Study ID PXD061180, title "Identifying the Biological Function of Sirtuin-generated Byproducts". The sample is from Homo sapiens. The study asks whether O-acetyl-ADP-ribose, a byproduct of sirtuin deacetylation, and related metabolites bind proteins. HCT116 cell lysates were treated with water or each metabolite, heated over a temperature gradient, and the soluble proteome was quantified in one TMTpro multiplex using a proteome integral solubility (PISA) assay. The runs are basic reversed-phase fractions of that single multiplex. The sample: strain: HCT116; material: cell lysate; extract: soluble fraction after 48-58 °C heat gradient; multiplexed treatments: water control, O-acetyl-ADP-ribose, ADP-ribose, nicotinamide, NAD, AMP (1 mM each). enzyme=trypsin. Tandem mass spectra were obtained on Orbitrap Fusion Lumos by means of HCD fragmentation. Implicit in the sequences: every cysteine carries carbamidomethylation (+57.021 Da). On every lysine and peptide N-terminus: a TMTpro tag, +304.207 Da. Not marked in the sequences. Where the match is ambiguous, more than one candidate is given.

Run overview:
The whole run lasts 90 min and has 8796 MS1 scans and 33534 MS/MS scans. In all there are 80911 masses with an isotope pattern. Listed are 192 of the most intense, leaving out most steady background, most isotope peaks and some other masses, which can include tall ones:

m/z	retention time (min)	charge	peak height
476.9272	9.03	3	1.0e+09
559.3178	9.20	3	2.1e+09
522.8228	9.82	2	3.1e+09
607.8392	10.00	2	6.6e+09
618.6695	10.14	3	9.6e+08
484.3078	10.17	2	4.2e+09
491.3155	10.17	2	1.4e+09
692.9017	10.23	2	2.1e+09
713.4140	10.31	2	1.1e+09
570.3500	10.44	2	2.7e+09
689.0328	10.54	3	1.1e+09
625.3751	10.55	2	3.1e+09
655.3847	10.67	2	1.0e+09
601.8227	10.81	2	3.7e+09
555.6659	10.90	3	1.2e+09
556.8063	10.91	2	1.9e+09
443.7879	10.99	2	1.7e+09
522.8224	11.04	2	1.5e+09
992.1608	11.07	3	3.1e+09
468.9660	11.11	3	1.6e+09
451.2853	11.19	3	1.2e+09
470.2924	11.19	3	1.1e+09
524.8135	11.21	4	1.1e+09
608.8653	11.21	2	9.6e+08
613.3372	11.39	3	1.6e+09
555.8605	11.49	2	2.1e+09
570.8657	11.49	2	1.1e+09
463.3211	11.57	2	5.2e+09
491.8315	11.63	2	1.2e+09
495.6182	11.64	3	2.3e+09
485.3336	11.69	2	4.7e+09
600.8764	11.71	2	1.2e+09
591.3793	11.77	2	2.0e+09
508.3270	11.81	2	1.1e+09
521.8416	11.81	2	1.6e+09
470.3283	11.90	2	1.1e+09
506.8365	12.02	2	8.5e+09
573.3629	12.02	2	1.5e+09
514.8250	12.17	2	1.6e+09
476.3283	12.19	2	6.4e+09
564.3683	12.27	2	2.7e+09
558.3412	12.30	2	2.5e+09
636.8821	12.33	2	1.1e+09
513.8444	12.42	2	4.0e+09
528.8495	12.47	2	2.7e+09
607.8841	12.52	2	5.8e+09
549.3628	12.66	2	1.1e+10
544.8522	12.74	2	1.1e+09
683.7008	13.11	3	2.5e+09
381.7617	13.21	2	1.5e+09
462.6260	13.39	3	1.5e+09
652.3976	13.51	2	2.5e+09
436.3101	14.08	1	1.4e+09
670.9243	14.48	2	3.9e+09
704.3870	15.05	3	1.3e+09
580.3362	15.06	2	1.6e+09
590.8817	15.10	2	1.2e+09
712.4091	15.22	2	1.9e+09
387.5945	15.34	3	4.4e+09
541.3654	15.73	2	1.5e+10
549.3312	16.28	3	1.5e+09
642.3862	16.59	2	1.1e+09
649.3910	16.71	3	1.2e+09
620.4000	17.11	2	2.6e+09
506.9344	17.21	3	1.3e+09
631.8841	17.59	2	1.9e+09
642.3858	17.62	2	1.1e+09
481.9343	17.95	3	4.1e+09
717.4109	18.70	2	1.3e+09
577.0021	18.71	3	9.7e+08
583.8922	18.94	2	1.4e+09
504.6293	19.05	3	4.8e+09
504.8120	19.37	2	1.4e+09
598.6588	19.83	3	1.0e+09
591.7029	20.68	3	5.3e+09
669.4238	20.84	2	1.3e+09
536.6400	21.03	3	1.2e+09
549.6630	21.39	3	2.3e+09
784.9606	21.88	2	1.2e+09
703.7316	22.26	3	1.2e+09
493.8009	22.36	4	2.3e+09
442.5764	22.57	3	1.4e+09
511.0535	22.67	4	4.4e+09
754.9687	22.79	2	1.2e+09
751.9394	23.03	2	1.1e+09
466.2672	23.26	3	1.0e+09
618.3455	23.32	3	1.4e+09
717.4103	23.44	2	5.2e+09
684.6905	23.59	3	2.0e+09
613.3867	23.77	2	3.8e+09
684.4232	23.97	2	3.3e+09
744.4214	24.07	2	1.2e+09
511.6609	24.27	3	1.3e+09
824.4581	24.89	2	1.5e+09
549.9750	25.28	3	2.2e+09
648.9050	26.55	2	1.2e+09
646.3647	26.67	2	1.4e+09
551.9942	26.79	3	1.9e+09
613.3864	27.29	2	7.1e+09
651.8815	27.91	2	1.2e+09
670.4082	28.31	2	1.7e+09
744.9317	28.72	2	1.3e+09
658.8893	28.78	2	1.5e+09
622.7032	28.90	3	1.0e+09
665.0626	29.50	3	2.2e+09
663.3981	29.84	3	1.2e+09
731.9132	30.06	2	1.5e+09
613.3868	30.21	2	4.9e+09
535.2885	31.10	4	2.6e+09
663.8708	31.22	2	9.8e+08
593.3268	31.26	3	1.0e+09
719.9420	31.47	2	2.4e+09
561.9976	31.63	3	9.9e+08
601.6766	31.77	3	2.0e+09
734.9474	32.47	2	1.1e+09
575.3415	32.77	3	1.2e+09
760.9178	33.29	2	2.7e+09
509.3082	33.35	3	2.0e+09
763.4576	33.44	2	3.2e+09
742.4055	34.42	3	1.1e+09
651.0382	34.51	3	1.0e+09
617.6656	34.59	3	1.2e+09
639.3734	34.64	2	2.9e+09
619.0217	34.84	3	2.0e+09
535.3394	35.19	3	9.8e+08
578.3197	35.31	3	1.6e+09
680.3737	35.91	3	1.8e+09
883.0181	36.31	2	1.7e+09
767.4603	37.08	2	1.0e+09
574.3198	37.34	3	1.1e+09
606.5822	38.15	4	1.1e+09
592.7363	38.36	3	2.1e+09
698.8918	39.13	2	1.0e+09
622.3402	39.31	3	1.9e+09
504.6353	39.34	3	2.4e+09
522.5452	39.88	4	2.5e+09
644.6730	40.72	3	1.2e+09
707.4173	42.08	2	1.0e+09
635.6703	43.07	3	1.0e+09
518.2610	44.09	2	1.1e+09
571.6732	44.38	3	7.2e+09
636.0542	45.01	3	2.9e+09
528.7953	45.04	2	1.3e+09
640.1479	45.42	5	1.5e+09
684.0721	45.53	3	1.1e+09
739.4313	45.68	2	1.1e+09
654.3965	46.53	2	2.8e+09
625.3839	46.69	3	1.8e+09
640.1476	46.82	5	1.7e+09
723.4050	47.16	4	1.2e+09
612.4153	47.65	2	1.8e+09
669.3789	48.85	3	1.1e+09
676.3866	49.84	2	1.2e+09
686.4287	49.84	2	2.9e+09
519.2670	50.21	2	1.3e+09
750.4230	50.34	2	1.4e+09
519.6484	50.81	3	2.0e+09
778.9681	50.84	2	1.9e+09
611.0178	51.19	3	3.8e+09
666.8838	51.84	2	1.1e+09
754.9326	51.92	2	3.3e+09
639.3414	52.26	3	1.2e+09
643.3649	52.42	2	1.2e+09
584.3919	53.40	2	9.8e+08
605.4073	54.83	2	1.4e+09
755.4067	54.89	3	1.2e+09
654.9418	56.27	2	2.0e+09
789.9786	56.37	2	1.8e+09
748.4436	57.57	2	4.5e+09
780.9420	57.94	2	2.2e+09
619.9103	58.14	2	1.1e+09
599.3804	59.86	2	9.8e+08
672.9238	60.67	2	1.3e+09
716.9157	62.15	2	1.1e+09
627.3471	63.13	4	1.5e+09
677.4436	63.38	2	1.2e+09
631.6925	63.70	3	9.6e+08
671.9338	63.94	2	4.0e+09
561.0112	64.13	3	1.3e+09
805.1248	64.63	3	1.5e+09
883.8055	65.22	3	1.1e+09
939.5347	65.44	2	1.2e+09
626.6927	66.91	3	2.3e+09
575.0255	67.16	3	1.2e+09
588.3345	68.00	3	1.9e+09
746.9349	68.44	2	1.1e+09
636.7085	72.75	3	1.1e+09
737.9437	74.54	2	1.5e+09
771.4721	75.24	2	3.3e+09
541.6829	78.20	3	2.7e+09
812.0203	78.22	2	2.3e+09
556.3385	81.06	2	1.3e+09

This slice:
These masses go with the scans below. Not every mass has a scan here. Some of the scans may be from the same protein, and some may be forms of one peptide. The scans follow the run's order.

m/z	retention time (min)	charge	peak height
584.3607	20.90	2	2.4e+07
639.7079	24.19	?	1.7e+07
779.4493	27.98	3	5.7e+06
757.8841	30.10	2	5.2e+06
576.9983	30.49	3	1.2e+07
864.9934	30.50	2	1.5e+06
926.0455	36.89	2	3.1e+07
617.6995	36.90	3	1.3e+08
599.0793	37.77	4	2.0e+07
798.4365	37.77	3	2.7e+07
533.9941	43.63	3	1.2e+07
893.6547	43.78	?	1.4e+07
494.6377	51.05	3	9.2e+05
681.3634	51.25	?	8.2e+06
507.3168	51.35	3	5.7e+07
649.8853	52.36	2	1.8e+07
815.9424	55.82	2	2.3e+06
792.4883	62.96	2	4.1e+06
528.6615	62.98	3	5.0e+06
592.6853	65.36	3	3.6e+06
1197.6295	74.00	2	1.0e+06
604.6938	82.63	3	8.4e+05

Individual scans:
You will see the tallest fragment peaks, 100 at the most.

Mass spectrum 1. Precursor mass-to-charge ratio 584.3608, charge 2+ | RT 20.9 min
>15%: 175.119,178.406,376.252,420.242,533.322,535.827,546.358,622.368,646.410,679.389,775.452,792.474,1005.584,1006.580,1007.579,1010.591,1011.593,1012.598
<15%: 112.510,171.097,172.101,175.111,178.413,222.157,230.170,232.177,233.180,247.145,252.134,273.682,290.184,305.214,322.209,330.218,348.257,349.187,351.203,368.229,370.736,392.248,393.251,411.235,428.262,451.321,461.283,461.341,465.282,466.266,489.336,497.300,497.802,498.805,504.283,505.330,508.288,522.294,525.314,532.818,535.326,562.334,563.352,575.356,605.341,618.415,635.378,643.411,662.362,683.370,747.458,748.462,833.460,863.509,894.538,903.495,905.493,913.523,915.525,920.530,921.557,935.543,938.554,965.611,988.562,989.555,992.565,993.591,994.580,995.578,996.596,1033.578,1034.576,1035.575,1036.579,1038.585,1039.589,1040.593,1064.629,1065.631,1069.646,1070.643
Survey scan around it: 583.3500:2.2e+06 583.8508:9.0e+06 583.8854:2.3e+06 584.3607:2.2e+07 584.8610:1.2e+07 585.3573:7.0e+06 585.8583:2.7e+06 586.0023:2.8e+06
Annotation:
m/z 175.119: y1
m/z 428.262: y4
m/z 525.314: y5
m/z 622.368: y6
m/z 679.389: y7
m/z 792.474: y8
m/z 376.252: b1
m/z 489.336: b2
m/z 546.358: b3
m/z 643.411: b4
m/z 894.538: b7
m/z 411.235: y4-NH3
m/z 508.288: y5-NH3
m/z 605.341: y6-NH3
m/z 662.362: y7-NH3
m/z 775.452: y8-NH3
m/z 348.257: a1
m/z 461.341: a2
m/z 575.356: precursor-H2O++
m/z 252.134: internal GPP
m/z 349.187: internal GPPP
m/z 351.203: internal PPGV
m/z 305.214: tag ion
First choice: ALGPPPGVR
Conf.: confident

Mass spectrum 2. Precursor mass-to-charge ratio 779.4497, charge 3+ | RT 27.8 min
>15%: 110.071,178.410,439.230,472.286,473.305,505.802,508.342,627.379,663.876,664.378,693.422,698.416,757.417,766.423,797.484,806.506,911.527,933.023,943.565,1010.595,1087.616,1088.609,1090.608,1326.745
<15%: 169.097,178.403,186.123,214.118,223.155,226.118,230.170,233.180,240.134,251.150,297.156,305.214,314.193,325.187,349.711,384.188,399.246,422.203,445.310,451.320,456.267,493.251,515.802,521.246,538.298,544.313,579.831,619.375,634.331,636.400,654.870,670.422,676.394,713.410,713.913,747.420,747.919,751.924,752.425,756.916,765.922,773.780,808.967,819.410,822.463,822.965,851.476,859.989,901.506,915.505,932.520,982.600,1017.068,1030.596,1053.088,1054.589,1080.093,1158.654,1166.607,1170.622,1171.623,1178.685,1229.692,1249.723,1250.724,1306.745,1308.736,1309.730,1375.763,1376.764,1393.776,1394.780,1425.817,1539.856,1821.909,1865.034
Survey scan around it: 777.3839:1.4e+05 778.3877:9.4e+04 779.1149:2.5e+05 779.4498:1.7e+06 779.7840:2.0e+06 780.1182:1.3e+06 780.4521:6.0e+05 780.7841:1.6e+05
Annotation:
m/z 451.320: y1
m/z 508.342: y2
m/z 636.400: y3
m/z 693.422: y4
m/z 806.506: y5
m/z 943.565: y6
m/z 472.286: y6++
m/z 1030.596: y7
m/z 515.802: y7++
m/z 1087.616: y8
m/z 544.313: y8++
m/z 1158.654: y9
m/z 579.831: y9++
m/z 1229.692: y10
m/z 1326.745: y11
m/z 663.876: y11++
m/z 1425.817: y12
m/z 713.410: y12++
m/z 1539.856: y13
m/z 932.520: y17++
m/z 473.305: b2
m/z 627.379: b4
m/z 698.416: b5
m/z 797.484: b6
m/z 911.527: b7
m/z 1010.595: b8
m/z 1178.685: b10
m/z 1249.723: b11
m/z 1306.745: b12
m/z 1393.776: b13
m/z 765.922: b14++
m/z 822.463: b15++
m/z 619.375: y3-NH3
m/z 676.394: y4-NH3
m/z 1308.736: y11-H2O
m/z 1309.730: y11-NH3
m/z 654.870: y11-H2O++
m/z 1375.763: b13-H2O
m/z 756.916: b14-H2O++
m/z 445.310: a2
m/z 670.422: a5
m/z 982.600: a8
m/z 773.780: precursor-NH3+++
m/z 169.097: internal AP
m/z 186.123: internal VN-CO
m/z 214.118: internal VN
m/z 223.155: internal HL-CO
m/z 226.118: internal APG
m/z 240.134: internal PAA
m/z 251.150: internal HL
m/z 297.156: internal APGA
m/z 325.187: internal PGAV
m/z 384.188: internal PAAGS
m/z 439.230: internal PGAVN
m/z 521.246: internal PAAGSH
m/z 538.298: internal PGAVNV
m/z 110.071: immonium H
m/z 305.214: tag ion
m/z 664.378: y11++ isotope
m/z 713.913: y12++ isotope
m/z 757.417: b14-H2O++ isotope
m/z 766.423: b14++ isotope
m/z 822.965: b15++ isotope
m/z 933.023: y17++ isotope
m/z 1250.724: b11 isotope
m/z 1376.764: b13-H2O isotope
m/z 1394.780: b13 isotope
First choice: PAPGAVNVPAAGSHLGQGK
Conf.: confident

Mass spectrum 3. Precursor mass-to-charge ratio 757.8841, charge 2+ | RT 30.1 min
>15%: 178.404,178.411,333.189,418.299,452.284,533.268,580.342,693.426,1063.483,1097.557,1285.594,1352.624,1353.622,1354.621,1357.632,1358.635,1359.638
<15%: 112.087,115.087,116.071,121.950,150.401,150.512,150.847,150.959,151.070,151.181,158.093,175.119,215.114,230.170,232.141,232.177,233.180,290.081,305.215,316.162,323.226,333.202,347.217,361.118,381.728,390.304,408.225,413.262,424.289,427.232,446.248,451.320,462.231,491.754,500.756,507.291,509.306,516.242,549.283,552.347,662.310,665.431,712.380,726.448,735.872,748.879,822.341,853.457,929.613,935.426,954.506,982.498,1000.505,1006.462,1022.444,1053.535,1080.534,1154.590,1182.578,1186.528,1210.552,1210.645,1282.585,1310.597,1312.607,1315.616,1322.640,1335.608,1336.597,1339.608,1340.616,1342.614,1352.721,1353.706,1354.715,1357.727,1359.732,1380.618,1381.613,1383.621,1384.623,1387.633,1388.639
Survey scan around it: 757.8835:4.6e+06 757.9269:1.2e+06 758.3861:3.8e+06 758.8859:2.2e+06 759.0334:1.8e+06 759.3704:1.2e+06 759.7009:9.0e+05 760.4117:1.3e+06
Annotation:
m/z 175.119: y1
m/z 232.141: y2
m/z 333.189: y3
m/z 462.231: y4
m/z 533.268: y5
m/z 662.310: y6
m/z 822.341: y7
m/z 935.426: y8
m/z 1006.462: y9
m/z 1063.483: y10
m/z 452.284: b1
m/z 509.306: b2
m/z 580.342: b3
m/z 693.426: b4
m/z 853.457: b5
m/z 982.498: b6
m/z 1053.535: b7
m/z 1182.578: b8
m/z 158.093: y1-NH3
m/z 215.114: y2-NH3
m/z 316.162: y3-NH3
m/z 516.242: y5-NH3
m/z 1322.640: b10-H2O
m/z 424.289: a1
m/z 552.347: a3
m/z 665.431: a4
m/z 954.506: a6
m/z 1154.590: a8
m/z 748.879: precursor-H2O++
m/z 361.118: internal CEA
m/z 112.087: immonium R-NH3
m/z 305.215: tag ion
First choice: FGALCEAETGR
Conf.: confident

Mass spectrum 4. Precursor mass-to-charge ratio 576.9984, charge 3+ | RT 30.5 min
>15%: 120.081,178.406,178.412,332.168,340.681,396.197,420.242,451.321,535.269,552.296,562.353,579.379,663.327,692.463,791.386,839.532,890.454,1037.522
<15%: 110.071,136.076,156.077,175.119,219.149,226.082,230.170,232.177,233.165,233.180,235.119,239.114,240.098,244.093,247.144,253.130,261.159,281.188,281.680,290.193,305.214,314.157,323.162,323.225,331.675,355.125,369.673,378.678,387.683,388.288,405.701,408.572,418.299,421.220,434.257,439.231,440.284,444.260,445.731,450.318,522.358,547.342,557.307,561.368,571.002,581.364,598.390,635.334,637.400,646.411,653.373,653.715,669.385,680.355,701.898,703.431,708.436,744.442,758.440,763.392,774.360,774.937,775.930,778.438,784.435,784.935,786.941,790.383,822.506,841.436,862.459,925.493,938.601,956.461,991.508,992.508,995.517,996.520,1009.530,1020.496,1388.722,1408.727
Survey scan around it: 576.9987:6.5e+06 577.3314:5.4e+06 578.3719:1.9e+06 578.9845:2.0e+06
Annotation:
m/z 451.321: y1
m/z 579.379: y2
m/z 290.193: y2++
m/z 692.463: y3
m/z 839.532: y4
m/z 938.601: y5
m/z 420.242: b1
m/z 535.269: b2
m/z 663.327: b3
m/z 791.386: b4
m/z 890.454: b5
m/z 1037.522: b6
m/z 561.368: y2-H2O
m/z 562.353: y2-NH3
m/z 281.680: y2-NH3++
m/z 822.506: y4-NH3
m/z 774.360: b4-NH3
m/z 1020.496: b6-NH3
m/z 635.334: a3
m/z 763.392: a4
m/z 862.459: a5
m/z 1009.530: a6
m/z 219.149: internal VF-CO
m/z 233.165: internal FI-CO
m/z 244.093: internal DQ
m/z 247.144: internal VF
m/z 261.159: internal FI
m/z 120.081: immonium F
m/z 305.214: tag ion
First choice: DDQQVFIQK
Conf.: confident

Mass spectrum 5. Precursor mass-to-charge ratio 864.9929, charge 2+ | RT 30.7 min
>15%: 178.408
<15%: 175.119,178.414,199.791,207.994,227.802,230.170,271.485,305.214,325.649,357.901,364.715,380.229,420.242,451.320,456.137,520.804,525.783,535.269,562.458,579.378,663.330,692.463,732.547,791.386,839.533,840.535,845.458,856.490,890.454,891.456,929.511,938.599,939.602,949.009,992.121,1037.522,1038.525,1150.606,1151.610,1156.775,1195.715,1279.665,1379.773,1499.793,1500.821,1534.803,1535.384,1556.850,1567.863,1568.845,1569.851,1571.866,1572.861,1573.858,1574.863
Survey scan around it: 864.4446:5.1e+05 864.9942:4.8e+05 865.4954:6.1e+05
The same neutral mass as scan 4, in a different charge state and at about the same time. Shared peaks include scan 4's b4, b5, b6, y1, y2, y3, y4 and y5.
Annotation:
m/z 451.320: y1
m/z 579.378: y2
m/z 692.463: y3
m/z 839.533: y4
m/z 938.599: y5
m/z 420.242: b1
m/z 535.269: b2
m/z 663.330: b3
m/z 791.386: b4
m/z 890.454: b5
m/z 1037.522: b6
m/z 1150.606: b7
m/z 305.214: tag ion
m/z 939.602: y5 isotope
m/z 1151.610: b7 isotope
First choice: DDQQVFIQK
Conf.: confident

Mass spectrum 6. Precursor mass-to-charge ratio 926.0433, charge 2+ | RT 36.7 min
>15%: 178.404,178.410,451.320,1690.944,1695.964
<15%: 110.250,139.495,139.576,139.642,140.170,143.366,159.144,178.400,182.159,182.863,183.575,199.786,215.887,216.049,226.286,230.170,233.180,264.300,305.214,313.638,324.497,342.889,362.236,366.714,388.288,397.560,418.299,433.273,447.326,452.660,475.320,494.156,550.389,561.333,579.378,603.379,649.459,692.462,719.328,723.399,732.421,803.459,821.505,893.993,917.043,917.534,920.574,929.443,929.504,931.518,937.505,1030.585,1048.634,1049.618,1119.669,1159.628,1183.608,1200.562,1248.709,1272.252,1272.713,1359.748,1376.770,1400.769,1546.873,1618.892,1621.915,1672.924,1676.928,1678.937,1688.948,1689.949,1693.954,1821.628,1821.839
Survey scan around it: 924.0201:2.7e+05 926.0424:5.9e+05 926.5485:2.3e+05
Annotation:
m/z 451.320: y1
m/z 579.378: y2
m/z 692.462: y3
m/z 821.505: y4
m/z 920.574: y5
m/z 1048.634: y6
m/z 1119.669: y7
m/z 1248.709: y8
m/z 1376.770: y9
m/z 362.236: b1
m/z 475.320: b2
m/z 603.379: b3
m/z 732.421: b4
m/z 803.459: b5
m/z 931.518: b6
m/z 1030.585: b7
m/z 1159.628: b8
m/z 1272.713: b9
m/z 1400.769: b10
m/z 1359.748: y9-NH3
m/z 447.326: a2
m/z 917.043: precursor-H2O++
m/z 917.534: precursor-NH3++
m/z 305.214: tag ion
First choice: GIQEAQVELQK
Conf.: confident

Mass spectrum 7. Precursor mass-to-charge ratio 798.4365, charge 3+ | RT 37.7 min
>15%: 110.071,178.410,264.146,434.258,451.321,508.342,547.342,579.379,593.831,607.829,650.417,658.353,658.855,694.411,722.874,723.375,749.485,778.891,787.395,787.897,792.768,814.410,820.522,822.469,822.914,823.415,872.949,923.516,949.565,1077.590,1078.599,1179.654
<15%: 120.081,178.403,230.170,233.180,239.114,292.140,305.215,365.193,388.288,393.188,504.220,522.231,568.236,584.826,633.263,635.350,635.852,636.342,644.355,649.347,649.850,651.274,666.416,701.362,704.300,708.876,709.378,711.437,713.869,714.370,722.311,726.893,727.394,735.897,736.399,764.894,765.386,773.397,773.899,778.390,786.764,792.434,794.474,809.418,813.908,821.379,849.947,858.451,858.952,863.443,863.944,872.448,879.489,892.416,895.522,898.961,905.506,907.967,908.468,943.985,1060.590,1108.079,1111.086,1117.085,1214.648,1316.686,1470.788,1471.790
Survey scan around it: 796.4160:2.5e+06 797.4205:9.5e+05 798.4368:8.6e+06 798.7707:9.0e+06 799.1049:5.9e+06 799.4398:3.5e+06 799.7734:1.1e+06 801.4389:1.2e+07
Annotation:
m/z 451.321: y1
m/z 508.342: y2
m/z 579.379: y3
m/z 650.417: y4
m/z 749.485: y5
m/z 820.522: y6
m/z 949.565: y7
m/z 1078.599: y8
m/z 1179.654: y9
m/z 658.855: y10++
m/z 1470.788: y12
m/z 735.897: y12++
m/z 434.258: b1
m/z 547.342: b2
m/z 694.411: b3
m/z 822.469: b4
m/z 923.516: b5
m/z 1077.590: b7
m/z 1214.648: b8
m/z 607.829: b8++
m/z 658.353: b9++
m/z 722.874: b10++
m/z 787.395: b11++
m/z 822.914: b12++
m/z 872.448: b13++
m/z 907.967: b14++
m/z 1060.590: y8-H2O
m/z 726.893: y12-H2O++
m/z 905.506: b5-H2O
m/z 649.347: b9-H2O++
m/z 713.869: b10-H2O++
m/z 778.390: b11-H2O++
m/z 813.908: b12-H2O++
m/z 863.443: b13-H2O++
m/z 898.961: b14-H2O++
m/z 666.416: a3
m/z 794.474: a4
m/z 895.522: a5
m/z 792.434: precursor-H2O+++
m/z 792.768: precursor-NH3+++
m/z 239.114: internal HT
m/z 292.140: internal PGH
m/z 393.188: internal TPGH
m/z 522.231: internal PGHTE
m/z 651.274: internal PGHTEE
m/z 110.071: immonium H
m/z 120.081: immonium F
m/z 305.215: tag ion
m/z 649.850: b9-H2O++ isotope
m/z 714.370: b10-H2O++ isotope
m/z 723.375: b10++ isotope
m/z 727.394: y12-H2O++ isotope
m/z 736.399: y12++ isotope
m/z 778.891: b11-H2O++ isotope
m/z 787.897: b11++ isotope
m/z 814.410: b12-H2O++ isotope
m/z 823.415: b12++ isotope
m/z 872.949: b13++ isotope
m/z 1471.790: y12 isotope
First choice: ELFQTPGHTEEAVAAGK
Conf.: confident

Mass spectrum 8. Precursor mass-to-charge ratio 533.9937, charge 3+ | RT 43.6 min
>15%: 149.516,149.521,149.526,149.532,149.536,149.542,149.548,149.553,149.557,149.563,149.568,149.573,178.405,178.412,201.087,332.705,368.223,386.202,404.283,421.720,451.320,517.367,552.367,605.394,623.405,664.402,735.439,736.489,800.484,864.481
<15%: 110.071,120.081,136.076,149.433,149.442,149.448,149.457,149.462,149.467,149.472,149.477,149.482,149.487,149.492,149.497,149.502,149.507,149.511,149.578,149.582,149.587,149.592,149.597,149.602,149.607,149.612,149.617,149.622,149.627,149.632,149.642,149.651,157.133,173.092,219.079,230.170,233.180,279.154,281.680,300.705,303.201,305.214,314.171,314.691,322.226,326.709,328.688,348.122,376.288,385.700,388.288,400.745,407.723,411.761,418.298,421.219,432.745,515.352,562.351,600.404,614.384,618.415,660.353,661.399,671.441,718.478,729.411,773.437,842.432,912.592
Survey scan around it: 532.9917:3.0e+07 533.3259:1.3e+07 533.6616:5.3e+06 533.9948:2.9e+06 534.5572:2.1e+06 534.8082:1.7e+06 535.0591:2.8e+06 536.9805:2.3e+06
Annotation:
m/z 451.320: y1
m/z 552.367: y2
m/z 623.405: y3
m/z 736.489: y4
m/z 404.283: b1
m/z 517.367: b2
m/z 664.402: b3
m/z 735.439: b4
m/z 864.481: b5
m/z 605.394: y3-H2O
m/z 303.201: y3-H2O++
m/z 718.478: y4-H2O
m/z 600.404: b3-CH4SO
m/z 671.441: b4-CH4SO
m/z 376.288: a1
m/z 800.484: precursor++
m/z 314.171: internal AEL
m/z 348.122: internal M[Oxidation]AE
m/z 305.214: tag ion
First choice: VIM[Oxidation]AELATK
Conf.: confident

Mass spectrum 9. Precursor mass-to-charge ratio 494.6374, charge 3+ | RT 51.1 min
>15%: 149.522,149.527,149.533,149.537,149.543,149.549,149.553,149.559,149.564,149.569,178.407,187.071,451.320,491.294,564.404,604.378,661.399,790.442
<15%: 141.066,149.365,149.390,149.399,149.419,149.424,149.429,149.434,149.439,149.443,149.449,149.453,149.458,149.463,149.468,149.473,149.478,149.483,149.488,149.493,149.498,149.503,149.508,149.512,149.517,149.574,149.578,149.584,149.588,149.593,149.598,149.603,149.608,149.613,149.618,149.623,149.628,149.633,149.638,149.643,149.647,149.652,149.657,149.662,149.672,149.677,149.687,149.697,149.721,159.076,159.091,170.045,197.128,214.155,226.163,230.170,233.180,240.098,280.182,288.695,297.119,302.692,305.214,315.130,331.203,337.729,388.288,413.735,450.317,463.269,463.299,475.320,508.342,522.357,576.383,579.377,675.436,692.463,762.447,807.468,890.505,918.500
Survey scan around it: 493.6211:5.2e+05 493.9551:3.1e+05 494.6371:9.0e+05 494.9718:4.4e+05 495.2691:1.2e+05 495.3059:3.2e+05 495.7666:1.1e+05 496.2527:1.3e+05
Annotation:
m/z 451.320: y1
m/z 226.163: y1++
m/z 564.404: y2
m/z 692.463: y3
m/z 491.294: b1
m/z 604.378: b2
m/z 661.399: b3
m/z 790.442: b4
m/z 918.500: b5
m/z 675.436: y3-NH3
m/z 463.299: a1
m/z 576.383: a2
m/z 762.447: a4
m/z 890.505: a5
m/z 297.119: internal GEQ-H2O
m/z 315.130: internal GEQ
m/z 159.091: immonium W
m/z 305.214: tag ion
First choice: WLGEQLK
Conf.: confident

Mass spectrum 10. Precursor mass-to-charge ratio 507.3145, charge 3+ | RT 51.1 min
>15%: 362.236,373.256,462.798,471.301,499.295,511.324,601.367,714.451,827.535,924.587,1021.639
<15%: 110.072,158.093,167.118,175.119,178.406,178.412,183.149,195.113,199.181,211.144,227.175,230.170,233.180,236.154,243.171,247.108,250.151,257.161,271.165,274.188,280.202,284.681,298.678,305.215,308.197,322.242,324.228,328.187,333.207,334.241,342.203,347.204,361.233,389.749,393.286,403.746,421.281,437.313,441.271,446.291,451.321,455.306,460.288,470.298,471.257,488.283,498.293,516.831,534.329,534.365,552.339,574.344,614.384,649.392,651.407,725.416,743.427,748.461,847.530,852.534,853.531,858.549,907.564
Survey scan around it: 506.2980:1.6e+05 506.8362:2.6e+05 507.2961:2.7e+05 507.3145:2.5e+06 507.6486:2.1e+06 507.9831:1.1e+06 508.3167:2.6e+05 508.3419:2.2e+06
Annotation:
m/z 175.119: y1
m/z 274.188: y2
m/z 373.256: y3
m/z 488.283: y4
m/z 601.367: y5
m/z 714.451: y6
m/z 827.535: y7
m/z 924.587: y8
m/z 462.798: y8++
m/z 1021.639: y9
m/z 511.324: y9++
m/z 362.236: b1
m/z 499.295: b2
m/z 250.151: b2++
m/z 298.678: b3++
m/z 347.204: b4++
m/z 403.746: b5++
m/z 460.288: b6++
m/z 516.831: b7++
m/z 574.344: b8++
m/z 158.093: y1-NH3
m/z 257.161: y2-NH3
m/z 471.257: y4-NH3
m/z 907.564: y8-NH3
m/z 334.241: a1
m/z 471.301: a2
m/z 167.118: internal PP-CO
m/z 183.149: internal PL-CO
m/z 195.113: internal PP
m/z 199.181: internal LL-CO
m/z 211.144: internal PL
m/z 227.175: internal LL
m/z 308.197: internal PPL
m/z 324.228: internal PLL
m/z 328.187: internal LDV
m/z 342.203: internal LLD
m/z 421.281: internal PPLL
m/z 437.313: internal PLLL
m/z 441.271: internal LLDV
m/z 534.365: internal PPLLL
m/z 552.339: internal PLLLD
m/z 649.392: internal PPLLLD
m/z 651.407: internal PLLLDV
m/z 110.072: immonium H
m/z 305.215: tag ion
First choice: GHPPLLLDVVR
Conf.: confident

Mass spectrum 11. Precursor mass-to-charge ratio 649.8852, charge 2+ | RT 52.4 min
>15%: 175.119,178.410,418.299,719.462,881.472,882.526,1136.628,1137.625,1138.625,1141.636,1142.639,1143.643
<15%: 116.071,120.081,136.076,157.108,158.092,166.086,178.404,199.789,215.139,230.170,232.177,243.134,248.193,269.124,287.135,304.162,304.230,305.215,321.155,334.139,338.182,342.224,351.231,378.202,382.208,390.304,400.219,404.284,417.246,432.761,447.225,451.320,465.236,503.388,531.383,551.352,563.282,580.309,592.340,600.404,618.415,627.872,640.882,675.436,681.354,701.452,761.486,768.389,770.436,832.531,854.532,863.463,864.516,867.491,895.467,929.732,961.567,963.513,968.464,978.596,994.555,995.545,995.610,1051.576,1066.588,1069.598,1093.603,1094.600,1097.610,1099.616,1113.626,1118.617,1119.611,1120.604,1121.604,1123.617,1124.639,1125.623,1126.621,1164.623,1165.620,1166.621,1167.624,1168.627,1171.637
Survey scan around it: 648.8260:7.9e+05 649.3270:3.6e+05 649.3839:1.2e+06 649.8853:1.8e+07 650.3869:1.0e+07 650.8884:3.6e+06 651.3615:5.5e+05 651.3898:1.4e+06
Annotation:
m/z 175.119: y1
m/z 304.162: y2
m/z 417.246: y3
m/z 580.309: y4
m/z 681.354: y5
m/z 768.389: y6
m/z 881.472: y7
m/z 418.299: b1
m/z 531.383: b2
m/z 618.415: b3
m/z 719.462: b4
m/z 882.526: b5
m/z 995.610: b6
m/z 157.108: y1-H2O
m/z 158.092: y1-NH3
m/z 287.135: y2-NH3
m/z 400.219: y3-NH3
m/z 563.282: y4-NH3
m/z 863.463: y7-H2O
m/z 600.404: b3-H2O
m/z 701.452: b4-H2O
m/z 864.516: b5-H2O
m/z 390.304: a1
m/z 503.388: a2
m/z 854.532: a5
m/z 640.882: precursor-H2O++
m/z 378.202: internal TYL
m/z 465.236: internal LSTY
m/z 136.076: immonium Y
m/z 305.215: tag ion
First choice: LLSTYLER
Conf.: confident
Apparently also in the isolation window: VFPLAEYR, charge 2, m/z 649.88; its peaks: y2 338.182, b2 551.352, b4 761.486, b5 832.531, y7 895.467, b6 961.567

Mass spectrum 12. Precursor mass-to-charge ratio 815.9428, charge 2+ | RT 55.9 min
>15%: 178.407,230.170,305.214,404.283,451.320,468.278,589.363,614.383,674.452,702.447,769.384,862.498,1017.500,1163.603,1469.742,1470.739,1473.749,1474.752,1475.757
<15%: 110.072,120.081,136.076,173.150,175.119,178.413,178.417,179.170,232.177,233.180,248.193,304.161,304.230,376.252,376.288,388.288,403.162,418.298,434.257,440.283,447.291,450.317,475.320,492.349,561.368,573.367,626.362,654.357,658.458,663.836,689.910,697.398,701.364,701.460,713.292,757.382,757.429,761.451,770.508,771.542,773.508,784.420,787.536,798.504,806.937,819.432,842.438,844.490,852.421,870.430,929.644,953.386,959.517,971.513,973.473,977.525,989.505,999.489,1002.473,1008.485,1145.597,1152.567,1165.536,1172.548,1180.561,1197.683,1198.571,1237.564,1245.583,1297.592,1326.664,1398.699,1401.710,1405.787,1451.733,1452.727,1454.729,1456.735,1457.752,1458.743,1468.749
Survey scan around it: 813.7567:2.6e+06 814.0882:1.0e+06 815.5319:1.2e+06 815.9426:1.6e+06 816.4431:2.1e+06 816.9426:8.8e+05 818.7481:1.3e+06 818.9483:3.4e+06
Annotation:
m/z 451.320: y1
m/z 614.383: y2
m/z 761.451: y3
m/z 862.498: y4
m/z 977.525: y5
m/z 1163.603: y6
m/z 468.278: b1
m/z 654.357: b2
m/z 769.384: b3
m/z 870.430: b4
m/z 1017.500: b5
m/z 1180.561: b6
m/z 844.490: y4-H2O
m/z 959.517: y5-H2O
m/z 1145.597: y6-H2O
m/z 852.421: b4-H2O
m/z 999.489: b5-H2O
m/z 440.283: a1
m/z 626.362: a2
m/z 842.438: a4
m/z 989.505: a5
m/z 1152.567: a6
m/z 806.937: precursor-H2O++
m/z 403.162: internal WDT
m/z 120.081: immonium F
m/z 136.076: immonium Y
m/z 305.214: tag ion
First choice: YWDTFYK
Conf.: confident

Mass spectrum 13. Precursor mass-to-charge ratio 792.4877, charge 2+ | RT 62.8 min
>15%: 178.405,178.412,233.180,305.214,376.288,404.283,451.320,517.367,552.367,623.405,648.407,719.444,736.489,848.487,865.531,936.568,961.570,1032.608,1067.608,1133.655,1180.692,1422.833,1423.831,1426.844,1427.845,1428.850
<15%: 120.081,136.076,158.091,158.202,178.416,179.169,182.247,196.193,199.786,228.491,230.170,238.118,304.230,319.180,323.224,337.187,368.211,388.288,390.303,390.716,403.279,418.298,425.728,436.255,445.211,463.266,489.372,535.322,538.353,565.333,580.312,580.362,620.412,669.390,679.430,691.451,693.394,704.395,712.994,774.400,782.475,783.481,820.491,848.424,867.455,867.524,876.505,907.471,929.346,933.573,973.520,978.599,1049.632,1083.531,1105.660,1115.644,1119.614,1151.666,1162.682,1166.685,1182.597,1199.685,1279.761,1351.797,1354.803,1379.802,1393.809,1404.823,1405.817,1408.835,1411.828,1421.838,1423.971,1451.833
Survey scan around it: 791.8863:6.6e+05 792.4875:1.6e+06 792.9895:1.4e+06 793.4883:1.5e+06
Against scan 8, this peptide measures about 16.00 Da lighter. Recurring here: scan 8's b1, b2, y1, y2, y3 and y4. Shifted by that mass: that scan's b3 to 648.407, b4 to 719.444, b5 to 848.487.
Annotation:
m/z 451.320: y1
m/z 552.367: y2
m/z 623.405: y3
m/z 736.489: y4
m/z 865.531: y5
m/z 936.568: y6
m/z 1067.608: y7
m/z 1180.692: y8
m/z 404.283: b1
m/z 517.367: b2
m/z 648.407: b3
m/z 719.444: b4
m/z 848.487: b5
m/z 961.570: b6
m/z 1032.608: b7
m/z 1133.655: b8
m/z 1162.682: y8-H2O
m/z 1115.644: b8-H2O
m/z 376.288: a1
m/z 489.372: a2
m/z 620.412: a3
m/z 691.451: a4
m/z 820.491: a5
m/z 933.573: a6
m/z 1105.660: a8
m/z 783.481: precursor-H2O++
m/z 445.211: internal IMAE
m/z 305.214: tag ion
First choice: VIMAELATK
Conf.: confident

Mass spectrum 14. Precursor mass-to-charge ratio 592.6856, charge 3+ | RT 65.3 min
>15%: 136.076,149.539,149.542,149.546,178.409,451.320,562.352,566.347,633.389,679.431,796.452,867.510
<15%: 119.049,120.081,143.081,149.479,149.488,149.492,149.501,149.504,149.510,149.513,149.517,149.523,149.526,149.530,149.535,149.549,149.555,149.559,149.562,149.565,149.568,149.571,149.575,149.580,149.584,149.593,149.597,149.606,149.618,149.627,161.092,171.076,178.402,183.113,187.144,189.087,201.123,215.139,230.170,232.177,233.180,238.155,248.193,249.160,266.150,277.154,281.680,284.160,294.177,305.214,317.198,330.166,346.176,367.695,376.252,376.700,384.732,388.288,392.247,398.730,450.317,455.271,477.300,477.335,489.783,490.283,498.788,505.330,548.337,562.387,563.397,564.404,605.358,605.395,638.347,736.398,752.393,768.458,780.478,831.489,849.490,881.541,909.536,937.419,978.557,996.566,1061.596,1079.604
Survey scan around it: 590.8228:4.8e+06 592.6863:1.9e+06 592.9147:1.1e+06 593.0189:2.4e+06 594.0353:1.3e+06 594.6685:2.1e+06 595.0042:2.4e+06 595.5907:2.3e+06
Annotation:
m/z 451.320: y1
m/z 566.347: y2
m/z 679.431: y3
m/z 780.478: y4
m/z 867.510: y5
m/z 392.247: b1
m/z 505.330: b2
m/z 562.352: b3
m/z 633.389: b4
m/z 796.452: b5
m/z 909.536: b6
m/z 996.566: b7
m/z 548.337: y2-H2O
m/z 978.557: b7-H2O
m/z 1079.604: b8-H2O
m/z 477.335: a2
m/z 605.395: a4
m/z 768.458: a5
m/z 881.541: a6
m/z 161.092: internal ST-CO
m/z 171.076: internal ST-H2O
m/z 183.113: internal IS-H2O
m/z 187.144: internal TL-CO
m/z 189.087: internal ST
m/z 201.123: internal IS
m/z 215.139: internal TL
m/z 249.160: internal YI-CO
m/z 277.154: internal YI
m/z 330.166: internal TLD
m/z 136.076: immonium Y
m/z 305.214: tag ion
First choice: SLGAYISTLDK
Conf.: confident

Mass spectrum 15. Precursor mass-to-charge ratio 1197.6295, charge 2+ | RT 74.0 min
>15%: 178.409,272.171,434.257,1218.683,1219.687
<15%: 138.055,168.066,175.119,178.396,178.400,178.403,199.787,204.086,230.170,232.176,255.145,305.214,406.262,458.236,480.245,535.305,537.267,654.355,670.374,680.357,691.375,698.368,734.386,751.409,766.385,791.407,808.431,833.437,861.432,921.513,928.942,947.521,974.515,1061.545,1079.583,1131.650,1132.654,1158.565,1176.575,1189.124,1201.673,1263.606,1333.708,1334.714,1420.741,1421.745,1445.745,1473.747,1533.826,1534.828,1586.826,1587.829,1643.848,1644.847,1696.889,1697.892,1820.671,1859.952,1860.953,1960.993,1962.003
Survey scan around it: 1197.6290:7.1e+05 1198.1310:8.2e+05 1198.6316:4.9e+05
Annotation:
m/z 175.119: y1
m/z 272.171: y2
m/z 458.236: y4
m/z 654.355: y6
m/z 751.409: y7
m/z 808.431: y8
m/z 921.513: y9
m/z 1131.650: y11
m/z 1218.683: y12
m/z 1333.708: y13
m/z 1420.741: y14
m/z 1533.826: y15
m/z 1696.889: y16
m/z 1859.952: y17
m/z 1960.993: y18
m/z 434.257: b1
m/z 535.305: b2
m/z 698.368: b3
m/z 861.432: b4
m/z 974.515: b5
m/z 1061.545: b6
m/z 1176.575: b7
m/z 1263.606: b8
m/z 1473.747: b10
m/z 1586.826: b11
m/z 1643.848: b12
m/z 255.145: y2-NH3
m/z 734.386: y7-NH3
m/z 791.407: y8-NH3
m/z 680.357: b3-H2O
m/z 1158.565: b7-H2O
m/z 406.262: a1
m/z 670.374: a3
m/z 833.437: a4
m/z 1445.745: a10
m/z 1189.124: precursor-NH3++
m/z 480.245: internal PPVGE
m/z 305.214: tag ion
m/z 1132.654: y11 isotope
m/z 1219.687: y12 isotope
m/z 1334.714: y13 isotope
m/z 1421.745: y14 isotope
m/z 1534.828: y15 isotope
m/z 1587.829: b11 isotope
m/z 1644.847: b12 isotope
m/z 1697.892: y16 isotope
First choice: ETYYLSDSPLLGPPVGEPR
Conf.: confident

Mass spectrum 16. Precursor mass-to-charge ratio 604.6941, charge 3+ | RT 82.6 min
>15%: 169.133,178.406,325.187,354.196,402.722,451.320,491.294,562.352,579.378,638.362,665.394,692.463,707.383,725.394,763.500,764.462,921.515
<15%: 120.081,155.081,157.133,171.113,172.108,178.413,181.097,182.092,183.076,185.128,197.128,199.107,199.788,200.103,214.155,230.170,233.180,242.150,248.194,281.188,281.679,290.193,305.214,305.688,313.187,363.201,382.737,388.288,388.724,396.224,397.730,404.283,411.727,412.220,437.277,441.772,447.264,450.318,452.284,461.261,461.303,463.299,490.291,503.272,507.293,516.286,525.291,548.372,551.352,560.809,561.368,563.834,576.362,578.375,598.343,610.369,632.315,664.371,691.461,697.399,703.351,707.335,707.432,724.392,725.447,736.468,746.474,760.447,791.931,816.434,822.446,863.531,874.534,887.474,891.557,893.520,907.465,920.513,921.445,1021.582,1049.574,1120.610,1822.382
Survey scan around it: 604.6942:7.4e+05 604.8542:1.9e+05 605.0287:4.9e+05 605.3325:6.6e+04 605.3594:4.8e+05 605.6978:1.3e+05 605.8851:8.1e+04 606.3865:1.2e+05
Annotation:
m/z 451.320: y1
m/z 579.378: y2
m/z 290.193: y2++
m/z 692.463: y3
m/z 763.500: y4
m/z 891.557: y5
m/z 491.294: b1
m/z 638.362: b2
m/z 725.394: b3
m/z 822.446: b4
m/z 921.515: b5
m/z 1049.574: b6
m/z 1120.610: b7
m/z 561.368: y2-H2O
m/z 562.352: y2-NH3
m/z 281.679: y2-NH3++
m/z 746.474: y4-NH3
m/z 874.534: y5-NH3
m/z 707.383: b3-H2O
m/z 463.299: a1
m/z 610.369: a2
m/z 697.399: a3
m/z 893.520: a5
m/z 1021.582: a6
m/z 157.133: internal AL-CO
m/z 169.133: internal PV-CO
m/z 172.108: internal QA-CO
m/z 185.128: internal AL
m/z 197.128: internal PV
m/z 200.103: internal QA
m/z 214.155: internal LQ-CO
m/z 242.150: internal LQ
m/z 313.187: internal QAL
m/z 325.187: internal PVQ
m/z 396.224: internal PVQA
m/z 412.220: internal SPVQ
m/z 120.081: immonium F
m/z 305.214: tag ion
First choice: WFSPVQALQK
Conf.: confident

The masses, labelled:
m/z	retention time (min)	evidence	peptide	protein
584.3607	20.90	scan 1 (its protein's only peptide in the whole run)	ALGPPPGVR	FOSL1 (rests on one peptide)
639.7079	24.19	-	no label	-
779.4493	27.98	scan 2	PAPGAVNVPAAGSHLGQGK	GTSE1
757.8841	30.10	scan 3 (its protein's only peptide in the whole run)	FGALCEAETGR	AGRN (rests on one peptide)
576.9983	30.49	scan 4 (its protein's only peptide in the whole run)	DDQQVFIQK	KCTD3 (or a close relative) (rests on one peptide)
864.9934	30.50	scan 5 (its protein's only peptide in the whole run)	DDQQVFIQK	KCTD3 (or a close relative) (rests on one peptide)
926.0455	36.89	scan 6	GIQEAQVELQK	PDXDC1
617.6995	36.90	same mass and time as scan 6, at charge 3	GIQEAQVELQK	PDXDC1
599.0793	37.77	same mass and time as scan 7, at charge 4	ELFQTPGHTEEAVAAGK	MKI67
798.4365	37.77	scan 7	ELFQTPGHTEEAVAAGK	MKI67
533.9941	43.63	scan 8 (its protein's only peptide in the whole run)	VIM[Oxidation]AELATK	NMNAT1 (rests on one peptide)
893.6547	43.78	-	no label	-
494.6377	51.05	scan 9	WLGEQLK	PDXDC1 (or a close relative)
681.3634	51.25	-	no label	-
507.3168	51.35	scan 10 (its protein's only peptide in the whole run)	GHPPLLLDVVR	PEX11B (rests on one peptide)
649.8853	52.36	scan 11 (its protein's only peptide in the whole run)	LLSTYLER	NUP160 (rests on one peptide)
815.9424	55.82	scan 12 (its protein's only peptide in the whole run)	YWDTFYK	METTL8 (rests on one peptide)
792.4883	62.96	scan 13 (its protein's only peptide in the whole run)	VIMAELATK	NMNAT1 (rests on one peptide)
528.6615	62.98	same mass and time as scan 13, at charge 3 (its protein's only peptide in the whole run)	VIMAELATK	NMNAT1 (rests on one peptide)
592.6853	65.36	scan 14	SLGAYISTLDK	PDXDC1
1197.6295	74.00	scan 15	ETYYLSDSPLLGPPVGEPR	GTSE1
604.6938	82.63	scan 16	WFSPVQALQK	PDXDC1

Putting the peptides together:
- Scans 2 and 15: 2 peptides of G2 and S phase-expressed protein 1 (GTSE1, Q9NYZ3). These scans cover residues 164-182 and 283-301 of its 739 residues.
- Scans 6, 9, 14 and 16: 4 peptides of Pyridoxal-dependent decarboxylase domain-containing protein 1 (PDXDC1, Q6P996). These scans cover residues 97-107, 431-437, 616-626 and 650-659 of its 788 residues. 1 of the peptides could also come from a close relative.